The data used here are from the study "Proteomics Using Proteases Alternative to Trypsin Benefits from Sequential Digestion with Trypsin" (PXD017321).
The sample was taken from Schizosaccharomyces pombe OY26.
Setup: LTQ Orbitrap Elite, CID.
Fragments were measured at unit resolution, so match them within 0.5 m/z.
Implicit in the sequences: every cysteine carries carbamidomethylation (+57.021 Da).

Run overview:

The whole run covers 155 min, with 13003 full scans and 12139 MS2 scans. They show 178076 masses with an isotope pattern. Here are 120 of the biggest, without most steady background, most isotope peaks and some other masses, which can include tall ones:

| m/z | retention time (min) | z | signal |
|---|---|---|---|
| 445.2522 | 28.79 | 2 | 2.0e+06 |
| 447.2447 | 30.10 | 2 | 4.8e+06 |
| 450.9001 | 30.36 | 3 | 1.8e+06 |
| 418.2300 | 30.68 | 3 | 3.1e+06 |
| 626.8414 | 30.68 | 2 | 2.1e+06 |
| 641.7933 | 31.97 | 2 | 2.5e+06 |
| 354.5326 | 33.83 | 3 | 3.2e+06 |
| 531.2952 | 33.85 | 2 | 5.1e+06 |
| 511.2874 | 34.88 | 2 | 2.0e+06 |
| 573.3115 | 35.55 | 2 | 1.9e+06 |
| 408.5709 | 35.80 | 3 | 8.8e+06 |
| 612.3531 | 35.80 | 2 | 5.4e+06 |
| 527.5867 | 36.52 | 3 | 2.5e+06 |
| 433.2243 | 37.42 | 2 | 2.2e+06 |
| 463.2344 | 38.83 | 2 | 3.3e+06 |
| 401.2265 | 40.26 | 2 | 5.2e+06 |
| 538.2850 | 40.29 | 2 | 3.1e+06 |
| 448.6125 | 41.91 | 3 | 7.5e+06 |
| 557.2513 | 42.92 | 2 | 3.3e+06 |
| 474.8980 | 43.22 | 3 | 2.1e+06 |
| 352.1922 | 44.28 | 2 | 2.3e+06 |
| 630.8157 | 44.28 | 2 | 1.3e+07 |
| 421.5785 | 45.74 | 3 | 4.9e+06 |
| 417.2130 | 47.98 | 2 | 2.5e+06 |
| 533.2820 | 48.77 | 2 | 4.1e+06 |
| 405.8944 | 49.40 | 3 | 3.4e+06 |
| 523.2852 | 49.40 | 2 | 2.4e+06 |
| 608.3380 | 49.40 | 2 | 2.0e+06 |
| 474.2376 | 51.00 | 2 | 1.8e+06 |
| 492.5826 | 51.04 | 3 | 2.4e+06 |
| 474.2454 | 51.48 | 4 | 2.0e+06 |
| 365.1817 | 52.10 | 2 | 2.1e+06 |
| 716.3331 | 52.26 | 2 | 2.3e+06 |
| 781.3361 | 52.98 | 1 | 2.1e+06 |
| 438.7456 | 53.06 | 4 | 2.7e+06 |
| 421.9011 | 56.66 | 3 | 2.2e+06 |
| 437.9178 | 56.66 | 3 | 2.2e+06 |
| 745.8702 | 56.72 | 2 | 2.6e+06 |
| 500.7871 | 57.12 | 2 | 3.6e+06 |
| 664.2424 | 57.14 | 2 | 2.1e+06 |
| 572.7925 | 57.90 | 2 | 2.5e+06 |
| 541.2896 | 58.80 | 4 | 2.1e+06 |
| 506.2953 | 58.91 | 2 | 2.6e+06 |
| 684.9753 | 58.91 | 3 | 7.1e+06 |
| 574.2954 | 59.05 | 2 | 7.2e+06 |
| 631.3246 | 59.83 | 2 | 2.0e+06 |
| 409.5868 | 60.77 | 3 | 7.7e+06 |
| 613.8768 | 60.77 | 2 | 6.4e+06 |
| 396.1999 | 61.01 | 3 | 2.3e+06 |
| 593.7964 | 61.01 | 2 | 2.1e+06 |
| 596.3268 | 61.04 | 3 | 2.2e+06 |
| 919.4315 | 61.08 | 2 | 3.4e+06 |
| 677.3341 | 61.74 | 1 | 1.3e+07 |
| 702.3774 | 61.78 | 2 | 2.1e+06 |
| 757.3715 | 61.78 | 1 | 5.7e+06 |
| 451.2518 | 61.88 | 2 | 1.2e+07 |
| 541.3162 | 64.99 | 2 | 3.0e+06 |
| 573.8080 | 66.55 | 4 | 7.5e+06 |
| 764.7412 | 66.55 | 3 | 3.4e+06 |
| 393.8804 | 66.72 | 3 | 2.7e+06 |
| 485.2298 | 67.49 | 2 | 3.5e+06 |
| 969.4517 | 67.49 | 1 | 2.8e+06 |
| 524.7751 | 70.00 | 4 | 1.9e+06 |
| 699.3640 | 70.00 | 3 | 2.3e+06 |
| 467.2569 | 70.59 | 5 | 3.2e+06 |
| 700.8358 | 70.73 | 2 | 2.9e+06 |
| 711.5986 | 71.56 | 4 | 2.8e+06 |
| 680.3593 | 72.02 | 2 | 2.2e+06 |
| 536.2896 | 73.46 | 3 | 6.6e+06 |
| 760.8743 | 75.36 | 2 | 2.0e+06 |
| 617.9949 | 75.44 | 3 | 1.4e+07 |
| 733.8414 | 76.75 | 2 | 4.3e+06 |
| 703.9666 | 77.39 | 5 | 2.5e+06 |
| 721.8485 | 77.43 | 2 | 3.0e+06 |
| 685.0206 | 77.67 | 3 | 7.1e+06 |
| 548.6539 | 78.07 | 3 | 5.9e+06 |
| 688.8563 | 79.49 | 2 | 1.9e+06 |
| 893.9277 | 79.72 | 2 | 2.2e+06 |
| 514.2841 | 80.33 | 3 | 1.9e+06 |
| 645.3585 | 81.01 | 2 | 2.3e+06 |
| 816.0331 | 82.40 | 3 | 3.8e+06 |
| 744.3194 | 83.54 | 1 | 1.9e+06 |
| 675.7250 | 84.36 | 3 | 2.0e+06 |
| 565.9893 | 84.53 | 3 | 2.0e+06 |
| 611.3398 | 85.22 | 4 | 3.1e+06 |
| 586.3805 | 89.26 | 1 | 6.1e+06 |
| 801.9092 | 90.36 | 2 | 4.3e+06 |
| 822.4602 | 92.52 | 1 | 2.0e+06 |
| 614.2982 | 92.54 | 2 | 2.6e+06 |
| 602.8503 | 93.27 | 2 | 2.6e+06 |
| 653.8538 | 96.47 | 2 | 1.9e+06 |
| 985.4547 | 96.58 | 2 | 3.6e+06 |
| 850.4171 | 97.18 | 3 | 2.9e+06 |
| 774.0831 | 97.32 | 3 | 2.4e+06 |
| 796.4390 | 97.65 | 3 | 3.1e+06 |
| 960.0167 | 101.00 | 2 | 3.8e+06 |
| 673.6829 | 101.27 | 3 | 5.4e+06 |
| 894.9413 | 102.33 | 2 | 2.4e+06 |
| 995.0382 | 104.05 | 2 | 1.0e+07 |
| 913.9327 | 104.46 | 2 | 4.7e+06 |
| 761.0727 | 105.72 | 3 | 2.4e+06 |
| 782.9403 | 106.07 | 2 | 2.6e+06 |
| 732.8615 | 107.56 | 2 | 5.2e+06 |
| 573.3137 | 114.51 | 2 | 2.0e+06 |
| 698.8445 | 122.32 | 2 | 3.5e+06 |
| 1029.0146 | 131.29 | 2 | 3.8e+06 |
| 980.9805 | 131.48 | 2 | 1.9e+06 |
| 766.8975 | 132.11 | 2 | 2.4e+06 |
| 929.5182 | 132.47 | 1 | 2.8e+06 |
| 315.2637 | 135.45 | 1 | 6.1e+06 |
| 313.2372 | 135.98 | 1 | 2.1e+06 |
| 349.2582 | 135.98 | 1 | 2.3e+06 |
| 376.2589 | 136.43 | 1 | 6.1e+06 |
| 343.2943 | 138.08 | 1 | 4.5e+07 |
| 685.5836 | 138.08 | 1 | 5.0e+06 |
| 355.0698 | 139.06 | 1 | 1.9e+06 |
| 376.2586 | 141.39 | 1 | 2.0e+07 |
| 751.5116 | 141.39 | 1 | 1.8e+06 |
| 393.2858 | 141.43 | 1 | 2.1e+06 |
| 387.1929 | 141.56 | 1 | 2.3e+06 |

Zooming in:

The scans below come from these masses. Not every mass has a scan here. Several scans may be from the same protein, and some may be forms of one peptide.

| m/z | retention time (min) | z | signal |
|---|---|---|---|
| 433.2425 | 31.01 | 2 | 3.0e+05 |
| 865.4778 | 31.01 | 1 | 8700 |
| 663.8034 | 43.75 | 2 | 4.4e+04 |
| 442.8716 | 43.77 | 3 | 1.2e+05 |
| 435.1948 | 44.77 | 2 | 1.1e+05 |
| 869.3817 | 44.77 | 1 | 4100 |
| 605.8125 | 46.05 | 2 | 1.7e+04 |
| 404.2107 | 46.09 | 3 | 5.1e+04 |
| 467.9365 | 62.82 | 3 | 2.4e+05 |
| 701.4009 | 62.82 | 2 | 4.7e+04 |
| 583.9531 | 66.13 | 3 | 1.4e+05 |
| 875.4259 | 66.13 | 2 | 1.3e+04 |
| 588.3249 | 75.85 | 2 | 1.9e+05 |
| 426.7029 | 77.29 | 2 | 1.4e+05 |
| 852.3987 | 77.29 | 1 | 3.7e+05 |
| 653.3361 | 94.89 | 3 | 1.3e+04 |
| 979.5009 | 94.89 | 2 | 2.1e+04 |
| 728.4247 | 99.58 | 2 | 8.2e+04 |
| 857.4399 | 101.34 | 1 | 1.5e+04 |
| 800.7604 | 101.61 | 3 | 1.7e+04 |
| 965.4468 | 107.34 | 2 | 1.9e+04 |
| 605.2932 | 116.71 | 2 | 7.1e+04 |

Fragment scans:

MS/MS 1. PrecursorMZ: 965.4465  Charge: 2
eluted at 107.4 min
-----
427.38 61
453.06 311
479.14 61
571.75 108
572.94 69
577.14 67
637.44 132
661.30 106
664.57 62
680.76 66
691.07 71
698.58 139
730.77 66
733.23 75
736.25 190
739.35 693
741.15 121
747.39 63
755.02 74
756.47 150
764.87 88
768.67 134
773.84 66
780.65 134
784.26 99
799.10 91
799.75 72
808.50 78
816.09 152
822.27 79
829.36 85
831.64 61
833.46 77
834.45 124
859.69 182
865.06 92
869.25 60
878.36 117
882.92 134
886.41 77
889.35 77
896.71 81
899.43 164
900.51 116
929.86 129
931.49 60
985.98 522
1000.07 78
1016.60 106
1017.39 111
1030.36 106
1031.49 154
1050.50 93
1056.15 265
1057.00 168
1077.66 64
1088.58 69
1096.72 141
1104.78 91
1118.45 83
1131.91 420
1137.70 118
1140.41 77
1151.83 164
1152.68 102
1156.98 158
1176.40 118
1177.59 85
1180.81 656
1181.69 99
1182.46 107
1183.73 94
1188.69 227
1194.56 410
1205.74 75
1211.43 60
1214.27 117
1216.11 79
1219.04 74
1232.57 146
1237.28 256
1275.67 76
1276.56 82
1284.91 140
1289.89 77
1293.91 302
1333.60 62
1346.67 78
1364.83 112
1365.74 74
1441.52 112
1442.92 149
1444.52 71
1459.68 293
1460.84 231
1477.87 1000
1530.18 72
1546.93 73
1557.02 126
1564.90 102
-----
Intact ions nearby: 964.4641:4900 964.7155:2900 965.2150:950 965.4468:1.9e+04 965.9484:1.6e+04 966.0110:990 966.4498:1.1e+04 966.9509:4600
Top candidate: NASTNGTTSFNVVAISSME
P(correct): 99%
Protein: Homoserine dehydrogenase (hom6, O94671)
Labelled peaks: 453.06 y4, 637.44 y6, 736.25 y7, 747.39 b8, 834.45 b9, 931.49 y9-H2O, 1077.66 b11-H2O, 1096.72 y10, 1183.73 y11, 1194.56 b12, 1275.67 b13-H2O, 1284.91 y12, 1293.91 b13, 1346.67 b14-H2O, 1364.83 b14, 1365.74 b14 13C, 1442.92 y14, 1477.87 b15, 1546.93 b16-H2O, 1557.02 y15, 1564.90 b16

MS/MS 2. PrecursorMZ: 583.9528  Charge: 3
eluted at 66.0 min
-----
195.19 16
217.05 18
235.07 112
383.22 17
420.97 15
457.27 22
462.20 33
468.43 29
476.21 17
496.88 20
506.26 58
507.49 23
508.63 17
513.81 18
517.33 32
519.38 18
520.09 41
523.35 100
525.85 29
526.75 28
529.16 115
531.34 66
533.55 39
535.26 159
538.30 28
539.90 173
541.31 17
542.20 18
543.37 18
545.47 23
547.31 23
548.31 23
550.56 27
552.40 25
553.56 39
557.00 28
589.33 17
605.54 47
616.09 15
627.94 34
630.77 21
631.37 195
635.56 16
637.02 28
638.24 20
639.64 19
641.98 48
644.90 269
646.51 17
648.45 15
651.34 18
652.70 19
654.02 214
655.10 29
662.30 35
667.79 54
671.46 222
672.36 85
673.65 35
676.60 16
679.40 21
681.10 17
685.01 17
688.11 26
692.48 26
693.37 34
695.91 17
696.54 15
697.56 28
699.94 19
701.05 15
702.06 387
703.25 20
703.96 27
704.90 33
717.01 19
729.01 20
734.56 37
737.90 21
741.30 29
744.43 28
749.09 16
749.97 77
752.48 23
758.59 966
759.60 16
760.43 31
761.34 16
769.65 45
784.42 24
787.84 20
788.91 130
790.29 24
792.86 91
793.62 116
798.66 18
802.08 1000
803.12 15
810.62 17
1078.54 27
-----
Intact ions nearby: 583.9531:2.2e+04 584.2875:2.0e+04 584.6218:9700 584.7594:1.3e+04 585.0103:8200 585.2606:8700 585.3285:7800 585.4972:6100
Top candidate: GHYVSKDYQPINLSE
P(correct): 99%
Protein: Homoserine dehydrogenase (hom6, O94671)
Labelled peaks: 235.07 y2, 457.27 b4, 462.20 y4, 529.16 b14-H2O+++, 535.26 b14+++, 539.90 b9++, 644.90 b11++, 702.06 b12++, 758.59 b13++, 792.86 b14-H2O++, 802.08 b14++

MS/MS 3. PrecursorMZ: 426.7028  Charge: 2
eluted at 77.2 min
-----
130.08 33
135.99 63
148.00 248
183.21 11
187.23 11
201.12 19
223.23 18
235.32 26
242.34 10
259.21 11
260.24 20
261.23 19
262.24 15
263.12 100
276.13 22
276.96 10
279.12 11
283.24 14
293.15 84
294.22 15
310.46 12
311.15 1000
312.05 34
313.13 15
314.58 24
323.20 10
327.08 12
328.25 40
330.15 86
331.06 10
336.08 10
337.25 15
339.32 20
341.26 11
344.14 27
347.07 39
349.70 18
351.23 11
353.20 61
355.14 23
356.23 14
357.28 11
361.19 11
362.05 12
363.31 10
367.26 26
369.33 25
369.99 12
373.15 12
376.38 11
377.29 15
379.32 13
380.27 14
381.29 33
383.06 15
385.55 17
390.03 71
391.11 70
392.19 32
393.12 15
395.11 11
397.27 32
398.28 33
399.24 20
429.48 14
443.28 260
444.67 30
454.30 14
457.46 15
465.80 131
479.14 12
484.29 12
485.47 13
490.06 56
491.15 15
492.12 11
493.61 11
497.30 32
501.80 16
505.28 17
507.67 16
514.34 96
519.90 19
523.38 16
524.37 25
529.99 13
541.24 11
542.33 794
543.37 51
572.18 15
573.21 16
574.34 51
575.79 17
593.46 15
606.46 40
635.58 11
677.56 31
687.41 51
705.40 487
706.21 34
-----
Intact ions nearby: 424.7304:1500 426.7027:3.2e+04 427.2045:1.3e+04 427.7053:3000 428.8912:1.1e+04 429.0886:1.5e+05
Top candidate: EAEIVYE
P(correct): 99%
Protein: Adenylosuccinate synthetase (ade2, Q02787)
Labelled peaks: 130.08 y1-H2O, 148.00 y1, 293.15 y2-H2O, 311.15 y2, 330.15 b3, 443.28 b4, 514.34 a5, 524.37 b5-H2O, 542.33 b5, 543.37 b5 13C, 687.41 b6-H2O, 705.40 b6, 706.21 b6 13C

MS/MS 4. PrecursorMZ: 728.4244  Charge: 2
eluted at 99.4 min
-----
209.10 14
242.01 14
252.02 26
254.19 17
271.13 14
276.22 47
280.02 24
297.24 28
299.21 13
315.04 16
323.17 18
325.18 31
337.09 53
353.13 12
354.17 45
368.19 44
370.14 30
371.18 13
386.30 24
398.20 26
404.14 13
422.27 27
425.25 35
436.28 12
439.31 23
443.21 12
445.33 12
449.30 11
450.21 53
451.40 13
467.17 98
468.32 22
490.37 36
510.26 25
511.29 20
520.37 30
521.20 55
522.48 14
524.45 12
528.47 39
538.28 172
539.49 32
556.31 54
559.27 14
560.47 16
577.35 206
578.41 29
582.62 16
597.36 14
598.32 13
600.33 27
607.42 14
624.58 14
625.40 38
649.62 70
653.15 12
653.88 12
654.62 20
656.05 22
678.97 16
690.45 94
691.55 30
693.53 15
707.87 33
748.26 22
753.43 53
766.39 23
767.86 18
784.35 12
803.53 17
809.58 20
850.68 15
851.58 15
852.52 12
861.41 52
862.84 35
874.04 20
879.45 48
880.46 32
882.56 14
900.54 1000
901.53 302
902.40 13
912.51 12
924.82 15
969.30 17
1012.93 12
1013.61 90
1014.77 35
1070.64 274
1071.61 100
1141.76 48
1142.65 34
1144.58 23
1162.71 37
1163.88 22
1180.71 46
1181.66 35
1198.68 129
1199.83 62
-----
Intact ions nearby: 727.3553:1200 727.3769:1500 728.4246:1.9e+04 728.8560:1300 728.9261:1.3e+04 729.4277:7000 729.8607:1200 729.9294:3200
Top candidate: ASVGAGLPIISTLKE
P(correct): 99%
Protein: Homoserine dehydrogenase (hom6, O94671)
Labelled peaks: 276.22 y2, 297.24 b4-H2O, 368.19 b5-H2O, 386.30 b5, 425.25 b6-H2O, 490.37 y4, 538.28 b7-H2O, 556.31 b7, 577.35 y5, 578.41 y5 13C, 625.40 a8, 690.45 y6, 691.55 y6 13C, 766.39 b9, 879.45 b10, 880.46 b10 13C, 900.54 y8, 901.53 y8 13C, 1013.61 y9, 1014.77 y9 13C, 1070.64 y10, 1071.61 y10 13C, 1141.76 y11, 1142.65 y11 13C, 1162.71 b13-H2O, 1163.88 b13-H2O 13C, 1198.68 y12, 1199.83 y12 13C

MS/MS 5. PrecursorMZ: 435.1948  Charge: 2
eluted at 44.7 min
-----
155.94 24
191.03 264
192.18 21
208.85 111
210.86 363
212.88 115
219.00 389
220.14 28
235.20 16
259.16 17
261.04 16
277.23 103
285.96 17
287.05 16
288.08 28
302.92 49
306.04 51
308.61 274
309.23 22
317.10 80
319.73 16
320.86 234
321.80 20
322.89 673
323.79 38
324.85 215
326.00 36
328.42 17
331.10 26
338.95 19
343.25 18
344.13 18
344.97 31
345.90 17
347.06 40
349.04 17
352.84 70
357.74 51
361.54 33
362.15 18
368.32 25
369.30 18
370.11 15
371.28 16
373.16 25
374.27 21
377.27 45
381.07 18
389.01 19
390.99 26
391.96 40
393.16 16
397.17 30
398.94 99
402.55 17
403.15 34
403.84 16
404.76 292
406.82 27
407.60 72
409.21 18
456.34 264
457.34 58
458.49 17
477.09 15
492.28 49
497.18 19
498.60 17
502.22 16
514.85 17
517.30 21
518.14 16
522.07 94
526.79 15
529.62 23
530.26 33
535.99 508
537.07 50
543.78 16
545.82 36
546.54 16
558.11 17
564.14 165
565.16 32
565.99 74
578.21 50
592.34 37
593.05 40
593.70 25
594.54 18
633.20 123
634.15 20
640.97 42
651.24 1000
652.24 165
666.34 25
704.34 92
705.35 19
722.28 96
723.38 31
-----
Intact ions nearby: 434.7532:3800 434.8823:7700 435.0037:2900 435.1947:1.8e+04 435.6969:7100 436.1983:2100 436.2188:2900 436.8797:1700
Top candidate: FASMREE
P(correct): 95%
Protein: Homoserine dehydrogenase (hom6, O94671)
Labelled peaks: 191.03 a2, 219.00 b2, 277.23 y2, 288.08 b3-H2O, 306.04 b3, 564.14 y4, 565.16 y4 13C, 633.20 y5-H2O, 634.15 y5-H2O 13C, 651.24 y5, 652.24 y5 13C, 704.34 b6-H2O or y6-H2O, 722.28 y6 or b6

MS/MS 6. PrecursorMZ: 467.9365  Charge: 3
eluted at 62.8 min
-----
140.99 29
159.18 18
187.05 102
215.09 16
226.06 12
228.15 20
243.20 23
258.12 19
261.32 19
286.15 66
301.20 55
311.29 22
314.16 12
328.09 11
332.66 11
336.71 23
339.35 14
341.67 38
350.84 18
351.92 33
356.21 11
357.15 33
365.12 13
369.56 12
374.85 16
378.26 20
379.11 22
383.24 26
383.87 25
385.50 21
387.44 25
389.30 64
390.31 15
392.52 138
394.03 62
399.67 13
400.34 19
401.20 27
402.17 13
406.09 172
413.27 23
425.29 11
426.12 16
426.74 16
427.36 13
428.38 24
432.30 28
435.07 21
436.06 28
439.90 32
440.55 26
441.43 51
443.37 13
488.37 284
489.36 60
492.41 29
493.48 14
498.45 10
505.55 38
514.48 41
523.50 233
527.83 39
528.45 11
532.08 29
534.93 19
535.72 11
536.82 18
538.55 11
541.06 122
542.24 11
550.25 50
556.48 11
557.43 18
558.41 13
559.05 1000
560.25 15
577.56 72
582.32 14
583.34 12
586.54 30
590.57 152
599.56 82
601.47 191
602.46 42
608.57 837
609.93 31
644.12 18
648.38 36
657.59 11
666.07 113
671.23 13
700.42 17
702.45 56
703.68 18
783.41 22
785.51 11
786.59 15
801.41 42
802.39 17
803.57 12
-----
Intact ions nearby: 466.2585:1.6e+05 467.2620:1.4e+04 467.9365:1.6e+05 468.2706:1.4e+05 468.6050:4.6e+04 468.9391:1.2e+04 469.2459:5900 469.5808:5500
Top candidate: ADVANKTTLVKLE
P(correct): 99%
Protein: Homoserine dehydrogenase (hom6, O94671)
Labelled peaks: 187.05 b2, 243.20 y2-H2O, 286.15 b3, 351.92 y6++, 357.15 b4, 389.30 y3, 390.31 y3 13C, 392.52 b8-H2O++, 401.20 b8++, 406.09 y11+++, 488.37 y4, 489.36 y4 13C, 523.50 y9++, 559.05 y10++, 599.56 y11-H2O++, 601.47 y5, 602.46 y5 13C, 608.57 y11++, 666.07 y12++, 702.45 y6, 783.41 b8-H2O, 801.41 b8, 802.39 b8 13C

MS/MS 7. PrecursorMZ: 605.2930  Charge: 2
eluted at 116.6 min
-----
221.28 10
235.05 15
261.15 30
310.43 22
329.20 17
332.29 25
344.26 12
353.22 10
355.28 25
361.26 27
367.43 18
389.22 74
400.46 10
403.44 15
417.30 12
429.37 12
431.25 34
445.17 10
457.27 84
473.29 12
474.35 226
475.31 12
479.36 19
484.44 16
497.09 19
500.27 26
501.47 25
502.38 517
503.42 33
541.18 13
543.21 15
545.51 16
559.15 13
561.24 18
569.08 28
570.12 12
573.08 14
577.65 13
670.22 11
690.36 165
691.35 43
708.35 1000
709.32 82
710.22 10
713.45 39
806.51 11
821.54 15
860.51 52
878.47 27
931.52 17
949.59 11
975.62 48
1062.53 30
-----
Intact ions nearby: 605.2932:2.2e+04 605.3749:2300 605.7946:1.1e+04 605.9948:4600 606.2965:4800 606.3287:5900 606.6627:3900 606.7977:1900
Top candidate: FLAGLPNFDSE
P(correct): 99%
Protein: Homoserine dehydrogenase (hom6, O94671)
Labelled peaks: 261.15 b2, 332.29 b3, 361.26 a4, 389.22 b4, 474.35 a5, 502.38 b5, 503.42 b5 13C, 690.36 y6-H2O, 708.35 y6, 709.32 y6 13C, 713.45 b7, 878.47 y8, 975.62 b9

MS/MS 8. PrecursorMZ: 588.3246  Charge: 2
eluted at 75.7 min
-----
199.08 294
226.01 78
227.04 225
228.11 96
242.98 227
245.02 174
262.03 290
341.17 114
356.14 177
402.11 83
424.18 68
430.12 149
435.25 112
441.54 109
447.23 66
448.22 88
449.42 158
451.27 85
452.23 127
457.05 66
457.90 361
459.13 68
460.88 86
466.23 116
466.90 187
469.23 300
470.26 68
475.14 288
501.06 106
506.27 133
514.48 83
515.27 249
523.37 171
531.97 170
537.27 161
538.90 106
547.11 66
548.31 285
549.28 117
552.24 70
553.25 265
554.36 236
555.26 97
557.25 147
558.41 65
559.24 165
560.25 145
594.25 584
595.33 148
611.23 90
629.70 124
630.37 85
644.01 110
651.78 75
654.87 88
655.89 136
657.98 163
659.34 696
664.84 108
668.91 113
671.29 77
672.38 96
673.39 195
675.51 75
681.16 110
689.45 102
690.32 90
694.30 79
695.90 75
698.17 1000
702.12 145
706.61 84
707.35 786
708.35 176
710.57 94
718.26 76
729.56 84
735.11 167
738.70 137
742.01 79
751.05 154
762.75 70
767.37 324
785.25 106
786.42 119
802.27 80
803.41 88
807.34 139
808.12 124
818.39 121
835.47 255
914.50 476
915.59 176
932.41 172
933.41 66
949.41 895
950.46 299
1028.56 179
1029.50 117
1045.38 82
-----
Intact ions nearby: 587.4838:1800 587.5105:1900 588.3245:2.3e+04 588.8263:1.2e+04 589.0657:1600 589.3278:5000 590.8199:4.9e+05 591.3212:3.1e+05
Top candidate: LLNQIKGFNE
P(correct): 99%
Protein: Homoserine dehydrogenase (hom6, O94671)
Labelled peaks: 199.08 a2, 227.04 b2, 245.02 y2-NH3, 262.03 y2, 341.17 b3, 451.27 b4-H2O, 452.23 b4-NH3, 457.90 b8++, 466.23 y4, 469.23 b4, 470.26 b4 13C, 594.25 y5, 595.33 y5 13C, 707.35 y6, 708.35 y6 13C, 767.37 b7, 818.39 y7-NH3, 835.47 y7, 914.50 b8, 915.59 b8 13C, 932.41 y8-NH3, 933.41 y8-NH3 13C, 949.41 y8, 950.46 y8 13C, 1028.56 b9, 1029.50 b9 13C

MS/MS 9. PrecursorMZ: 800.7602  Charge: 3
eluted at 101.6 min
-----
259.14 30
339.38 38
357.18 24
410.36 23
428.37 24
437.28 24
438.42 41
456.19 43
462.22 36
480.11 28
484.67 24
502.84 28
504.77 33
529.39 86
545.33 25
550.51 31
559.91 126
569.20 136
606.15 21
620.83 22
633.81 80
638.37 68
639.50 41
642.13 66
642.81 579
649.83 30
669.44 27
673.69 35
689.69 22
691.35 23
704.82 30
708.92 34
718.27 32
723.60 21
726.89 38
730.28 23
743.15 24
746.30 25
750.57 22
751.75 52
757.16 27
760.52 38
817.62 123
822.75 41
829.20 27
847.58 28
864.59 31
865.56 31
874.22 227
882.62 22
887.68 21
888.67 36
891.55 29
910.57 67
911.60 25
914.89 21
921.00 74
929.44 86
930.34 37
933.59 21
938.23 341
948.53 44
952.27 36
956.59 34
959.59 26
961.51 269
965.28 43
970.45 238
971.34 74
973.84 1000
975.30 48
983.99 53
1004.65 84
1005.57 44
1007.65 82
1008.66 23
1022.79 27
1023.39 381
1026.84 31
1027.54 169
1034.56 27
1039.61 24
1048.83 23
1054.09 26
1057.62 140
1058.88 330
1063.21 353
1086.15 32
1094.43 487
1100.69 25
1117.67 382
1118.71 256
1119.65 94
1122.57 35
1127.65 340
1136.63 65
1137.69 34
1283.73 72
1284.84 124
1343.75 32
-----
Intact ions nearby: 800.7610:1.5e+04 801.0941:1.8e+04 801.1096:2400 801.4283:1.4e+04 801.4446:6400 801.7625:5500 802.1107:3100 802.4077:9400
Top candidate: SASSFPVKSLIPEPLKSAVNAEE
P(correct): 90%
Protein: Homoserine dehydrogenase (hom6, O94671)
Labelled peaks: 259.14 y2-H2O, 480.11 b5, 529.39 y10++, 633.81 y12-H2O++ or y12-NH3++, 642.81 y12++, 847.58 y8, 891.55 b9, 970.45 b19++, 1004.65 b10, 1005.57 b10 13C, 1027.54 b20++, 1039.61 y10-H2O, 1057.62 y10, 1117.67 b11, 1118.71 b11 13C, 1283.73 y12, 1343.75 b13

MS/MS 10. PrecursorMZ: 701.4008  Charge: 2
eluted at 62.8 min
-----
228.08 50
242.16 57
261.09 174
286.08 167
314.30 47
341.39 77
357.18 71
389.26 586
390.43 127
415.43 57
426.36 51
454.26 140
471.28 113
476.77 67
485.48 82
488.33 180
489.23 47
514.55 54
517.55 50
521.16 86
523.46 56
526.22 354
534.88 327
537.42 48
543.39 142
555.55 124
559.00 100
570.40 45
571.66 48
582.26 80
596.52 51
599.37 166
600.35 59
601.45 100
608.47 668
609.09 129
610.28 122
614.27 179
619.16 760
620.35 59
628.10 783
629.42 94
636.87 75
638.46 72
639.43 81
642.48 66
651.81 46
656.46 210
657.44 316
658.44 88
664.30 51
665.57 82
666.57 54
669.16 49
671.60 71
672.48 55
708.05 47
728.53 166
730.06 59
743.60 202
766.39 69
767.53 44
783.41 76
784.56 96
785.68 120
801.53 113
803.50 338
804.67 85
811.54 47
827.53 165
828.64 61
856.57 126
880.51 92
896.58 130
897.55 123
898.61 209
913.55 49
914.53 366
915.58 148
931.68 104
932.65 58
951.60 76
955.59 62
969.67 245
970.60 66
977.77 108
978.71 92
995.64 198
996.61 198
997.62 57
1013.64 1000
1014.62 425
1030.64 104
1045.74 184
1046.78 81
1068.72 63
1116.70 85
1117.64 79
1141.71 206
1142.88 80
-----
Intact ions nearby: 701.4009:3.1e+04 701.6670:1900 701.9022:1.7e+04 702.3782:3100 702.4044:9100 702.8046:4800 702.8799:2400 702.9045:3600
Same neutral mass as scan 6, at another charge and at about the same time. The peaks in common include scan 6's b4, b8, y3, y4, y5, y9++, y10++ and y11++.
Top candidate: ADVANKTTLVKLE
P(correct): 99%
Protein: Homoserine dehydrogenase (hom6, O94671)
Labelled peaks: 261.09 y2, 286.08 b3, 357.18 b4, 389.26 y3, 390.43 y3 13C, 454.26 b5-NH3, 471.28 b5, 488.33 y4, 489.23 y4 13C, 523.46 y9++, 559.00 y10++, 582.26 b6-NH3, 599.37 b6, 600.35 b6 13C, 601.45 y5, 608.47 y11++, 628.10 b12++, 783.41 b8-H2O, 801.53 b8, 803.50 y7, 804.67 y7 13C, 896.58 b9-H2O, 913.55 y8-H2O, 914.53 b9, 915.58 b9 13C, 931.68 y8, 932.65 y8 13C, 995.64 b10-H2O, 996.61 b10-NH3, 997.62 b10-NH3 13C, 1013.64 b10, 1014.62 b10 13C, 1045.74 y9, 1046.78 y9 13C, 1116.70 y10, 1141.71 b11, 1142.88 b11 13C

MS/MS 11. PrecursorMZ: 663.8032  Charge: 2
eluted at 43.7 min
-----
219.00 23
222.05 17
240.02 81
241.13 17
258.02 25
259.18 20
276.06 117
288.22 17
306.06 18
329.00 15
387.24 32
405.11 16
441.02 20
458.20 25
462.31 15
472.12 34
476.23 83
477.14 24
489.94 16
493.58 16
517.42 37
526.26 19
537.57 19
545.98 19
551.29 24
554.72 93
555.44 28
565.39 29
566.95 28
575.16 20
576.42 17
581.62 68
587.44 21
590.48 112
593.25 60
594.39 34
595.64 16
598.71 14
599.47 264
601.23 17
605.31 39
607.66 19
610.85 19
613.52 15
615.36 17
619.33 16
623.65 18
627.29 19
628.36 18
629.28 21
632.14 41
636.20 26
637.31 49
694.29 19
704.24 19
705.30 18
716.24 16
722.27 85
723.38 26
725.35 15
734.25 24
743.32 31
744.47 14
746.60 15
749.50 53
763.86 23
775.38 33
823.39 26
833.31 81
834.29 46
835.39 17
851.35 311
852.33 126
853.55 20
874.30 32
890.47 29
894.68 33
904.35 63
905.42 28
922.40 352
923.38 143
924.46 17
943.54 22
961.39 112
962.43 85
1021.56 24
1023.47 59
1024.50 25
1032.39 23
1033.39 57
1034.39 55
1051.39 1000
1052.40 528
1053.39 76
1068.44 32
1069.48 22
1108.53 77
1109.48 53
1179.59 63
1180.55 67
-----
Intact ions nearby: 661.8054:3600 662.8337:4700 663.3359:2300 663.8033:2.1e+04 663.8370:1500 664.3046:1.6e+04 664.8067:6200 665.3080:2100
Relative to scan 5, the neutral mass is about 457.22 Da heavier. Recurring here: scan 5's b2. Moved by the same mass: scan 5's y2 to 734.25 (y6 here), y4 to 1021.56 (y8 here), y5 to 1108.53 (y9 here).
Top candidate: FASMREEAEKE
P(correct): 99%
Protein: Homoserine dehydrogenase (hom6, O94671)
Labelled peaks: 219.00 b2, 276.06 y2, 387.24 y3-H2O, 458.20 y4-H2O, 476.23 y4, 477.14 y4 13C, 554.72 y9++, 590.48 y10++ or b10++, 593.25 b5, 605.31 y5, 722.27 b6, 723.38 b6 13C, 734.25 y6, 823.39 a7, 833.31 b7-H2O, 851.35 b7, 852.33 b7 13C, 890.47 y7, 904.35 b8-H2O, 922.40 b8, 923.38 b8 13C, 1021.56 y8, 1023.47 a9, 1033.39 b9-H2O, 1051.39 b9, 1052.40 b9 13C, 1108.53 y9, 1109.48 y9 13C

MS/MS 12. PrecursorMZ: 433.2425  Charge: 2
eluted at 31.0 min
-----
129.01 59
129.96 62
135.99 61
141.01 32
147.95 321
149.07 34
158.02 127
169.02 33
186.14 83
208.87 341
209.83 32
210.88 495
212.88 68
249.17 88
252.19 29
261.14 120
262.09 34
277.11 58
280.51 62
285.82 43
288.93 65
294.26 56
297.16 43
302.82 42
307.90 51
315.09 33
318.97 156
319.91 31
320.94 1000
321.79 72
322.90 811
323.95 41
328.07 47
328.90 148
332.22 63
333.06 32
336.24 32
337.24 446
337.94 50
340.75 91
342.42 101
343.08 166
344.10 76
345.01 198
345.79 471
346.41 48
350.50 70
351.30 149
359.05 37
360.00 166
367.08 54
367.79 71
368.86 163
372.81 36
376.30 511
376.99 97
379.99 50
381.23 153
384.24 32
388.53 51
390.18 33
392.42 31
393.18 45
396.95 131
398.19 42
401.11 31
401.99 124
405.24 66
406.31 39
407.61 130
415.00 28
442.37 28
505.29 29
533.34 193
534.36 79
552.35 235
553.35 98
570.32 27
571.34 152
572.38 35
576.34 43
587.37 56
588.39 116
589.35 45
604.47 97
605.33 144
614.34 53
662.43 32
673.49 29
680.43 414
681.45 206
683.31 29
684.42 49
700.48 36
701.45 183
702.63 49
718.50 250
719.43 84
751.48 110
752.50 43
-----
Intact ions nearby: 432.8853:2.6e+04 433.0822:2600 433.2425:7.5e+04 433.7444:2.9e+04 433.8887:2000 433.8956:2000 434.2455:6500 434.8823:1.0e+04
Top candidate: NAKKYIE
P(correct): 90%
Protein: Adenylosuccinate synthetase (ade2, Q02787)
Labelled peaks: 147.95 y1, 158.02 a2, 169.02 b2-NH3, 186.14 b2, 261.14 y2, 297.16 b3-NH3, 340.75 y5++, 376.30 y6++, 442.37 b4, 552.35 y4, 553.35 y4 13C, 587.37 b5-H2O, 588.39 b5-NH3, 589.35 b5-NH3 13C, 605.33 b5, 662.43 y5-H2O, 680.43 y5, 681.45 y5 13C, 700.48 b6-H2O, 701.45 b6-NH3, 702.63 b6-NH3 13C, 718.50 b6, 719.43 b6 13C, 751.48 y6, 752.50 y6 13C

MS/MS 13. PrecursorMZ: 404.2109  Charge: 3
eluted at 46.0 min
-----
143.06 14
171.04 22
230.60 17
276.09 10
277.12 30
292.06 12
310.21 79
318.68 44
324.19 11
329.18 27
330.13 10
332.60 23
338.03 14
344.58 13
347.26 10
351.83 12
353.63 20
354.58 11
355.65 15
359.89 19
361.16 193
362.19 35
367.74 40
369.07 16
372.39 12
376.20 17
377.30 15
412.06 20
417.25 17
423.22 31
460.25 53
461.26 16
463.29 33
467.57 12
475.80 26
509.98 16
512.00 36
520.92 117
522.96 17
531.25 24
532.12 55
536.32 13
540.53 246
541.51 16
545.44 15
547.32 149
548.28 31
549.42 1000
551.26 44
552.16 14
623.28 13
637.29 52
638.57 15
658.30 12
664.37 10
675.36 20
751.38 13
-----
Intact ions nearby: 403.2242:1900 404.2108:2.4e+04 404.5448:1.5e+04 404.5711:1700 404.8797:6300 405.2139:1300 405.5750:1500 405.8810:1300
Top candidate: IGDHLQSVGRE
P(correct): 99%
Protein: Adenylosuccinate synthetase (ade2, Q02787)
Labelled peaks: 171.04 b2, 329.18 y6-H2O++, 332.60 b6++, 361.16 y3, 362.19 y3 13C, 423.22 b4, 460.25 y4, 461.26 y4 13C, 463.29 y8++, 520.92 y9++, 540.53 y10-H2O++, 547.32 y5, 548.28 y5 13C, 549.42 y10++

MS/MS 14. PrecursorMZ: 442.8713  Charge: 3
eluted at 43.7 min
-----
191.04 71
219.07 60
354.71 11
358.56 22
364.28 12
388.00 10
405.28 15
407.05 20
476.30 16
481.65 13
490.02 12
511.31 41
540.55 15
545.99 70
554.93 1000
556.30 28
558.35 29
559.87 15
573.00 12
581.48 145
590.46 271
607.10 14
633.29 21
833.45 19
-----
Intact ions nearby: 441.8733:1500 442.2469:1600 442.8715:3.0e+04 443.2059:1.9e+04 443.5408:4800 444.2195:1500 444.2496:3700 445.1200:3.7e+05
Top candidate: FASMREEAEKE
P(correct): 99%
Protein: Homoserine dehydrogenase (hom6, O94671)
Labelled peaks: 191.04 a2, 219.07 b2, 358.56 y6-H2O++, 511.31 y8++, 545.99 y9-H2O++, 554.93 y9++, 581.48 b10-H2O++ or y10-H2O++, 590.46 y10++ or b10++

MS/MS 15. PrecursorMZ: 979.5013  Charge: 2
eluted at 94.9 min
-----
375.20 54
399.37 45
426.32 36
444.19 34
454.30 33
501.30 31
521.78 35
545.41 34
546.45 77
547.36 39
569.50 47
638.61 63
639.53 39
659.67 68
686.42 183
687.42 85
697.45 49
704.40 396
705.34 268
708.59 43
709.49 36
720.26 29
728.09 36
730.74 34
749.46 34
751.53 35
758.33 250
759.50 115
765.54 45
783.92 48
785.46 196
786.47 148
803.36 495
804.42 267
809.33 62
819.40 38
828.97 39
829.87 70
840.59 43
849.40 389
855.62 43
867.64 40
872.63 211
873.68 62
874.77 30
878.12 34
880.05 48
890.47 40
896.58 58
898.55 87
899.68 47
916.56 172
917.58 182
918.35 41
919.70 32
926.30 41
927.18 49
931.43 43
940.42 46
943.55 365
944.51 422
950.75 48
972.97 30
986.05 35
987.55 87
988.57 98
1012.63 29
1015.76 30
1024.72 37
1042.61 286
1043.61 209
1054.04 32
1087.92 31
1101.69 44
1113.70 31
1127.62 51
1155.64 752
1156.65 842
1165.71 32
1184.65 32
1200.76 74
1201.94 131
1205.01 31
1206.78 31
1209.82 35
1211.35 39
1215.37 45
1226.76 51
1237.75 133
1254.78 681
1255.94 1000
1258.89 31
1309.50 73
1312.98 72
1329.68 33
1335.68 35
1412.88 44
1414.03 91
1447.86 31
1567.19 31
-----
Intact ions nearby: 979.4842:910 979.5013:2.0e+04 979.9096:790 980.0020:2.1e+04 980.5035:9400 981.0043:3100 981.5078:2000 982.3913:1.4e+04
Top candidate: [Acetyl]-SASRTNVNVAIVGTGNIGGE
P(correct): 98%
Protein: Homoserine dehydrogenase (hom6, O94671)
Labelled peaks: 375.20 y4, 426.32 b4-H2O, 545.41 b5, 546.45 y6, 686.42 y8-H2O, 704.40 y8, 758.33 b7, 759.50 b7 13C, 785.46 y9-H2O, 803.36 y9, 804.42 y9 13C, 849.40 b17++, 872.63 b8, 873.68 b8 13C, 898.55 y10-H2O, 899.68 y10-H2O 13C, 916.56 y10, 943.55 a9, 987.55 y11, 1042.61 b10, 1043.61 b10 13C, 1155.64 b11, 1200.76 y13, 1226.76 a12, 1237.75 b12-NH3, 1254.78 b12, 1412.88 b14

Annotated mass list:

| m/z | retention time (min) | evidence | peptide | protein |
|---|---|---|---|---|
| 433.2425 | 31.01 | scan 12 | NAKKYIE | ade2 |
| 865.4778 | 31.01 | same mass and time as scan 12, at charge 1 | NAKKYIE | ade2 |
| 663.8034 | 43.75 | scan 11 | FASMREEAEKE | hom6 |
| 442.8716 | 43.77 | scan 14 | FASMREEAEKE | hom6 |
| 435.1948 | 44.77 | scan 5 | FASMREE | hom6 |
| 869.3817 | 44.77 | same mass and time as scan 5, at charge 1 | FASMREE | hom6 |
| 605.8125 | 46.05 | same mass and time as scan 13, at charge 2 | IGDHLQSVGRE | ade2 |
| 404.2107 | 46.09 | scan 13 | IGDHLQSVGRE | ade2 |
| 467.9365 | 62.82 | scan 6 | ADVANKTTLVKLE | hom6 |
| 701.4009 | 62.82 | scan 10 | ADVANKTTLVKLE | hom6 |
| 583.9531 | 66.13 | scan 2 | GHYVSKDYQPINLSE | hom6 |
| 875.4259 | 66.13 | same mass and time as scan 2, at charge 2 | GHYVSKDYQPINLSE | hom6 |
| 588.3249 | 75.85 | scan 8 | LLNQIKGFNE | hom6 |
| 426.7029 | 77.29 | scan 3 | EAEIVYE | ade2 |
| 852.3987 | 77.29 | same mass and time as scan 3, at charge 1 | EAEIVYE | ade2 |
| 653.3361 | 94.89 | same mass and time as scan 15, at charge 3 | [Acetyl]-SASRTNVNVAIVGTGNIGGE | hom6 |
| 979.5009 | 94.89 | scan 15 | [Acetyl]-SASRTNVNVAIVGTGNIGGE | hom6 |
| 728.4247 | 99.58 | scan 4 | ASVGAGLPIISTLKE | hom6 |
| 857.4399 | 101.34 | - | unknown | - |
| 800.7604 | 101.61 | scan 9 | SASSFPVKSLIPEPLKSAVNAEE | hom6 |
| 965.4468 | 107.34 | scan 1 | NASTNGTTSFNVVAISSME | hom6 |
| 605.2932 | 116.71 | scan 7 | FLAGLPNFDSE | hom6 |

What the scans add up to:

- Scans 1, 2, 4, 5, 6, 7, 8, 9, 10, 11, 14 and 15: 10 peptides of Homoserine dehydrogenase (hom6, O94671). These scans cover residues 2-65, 151-165, 245-289 and 299-311 of its 376 residues.
- Scans 3, 12 and 13: 3 peptides of Adenylosuccinate synthetase (ade2, Q02787). These scans cover residues 295-305, 375-381 and 402-408 of its 434 residues.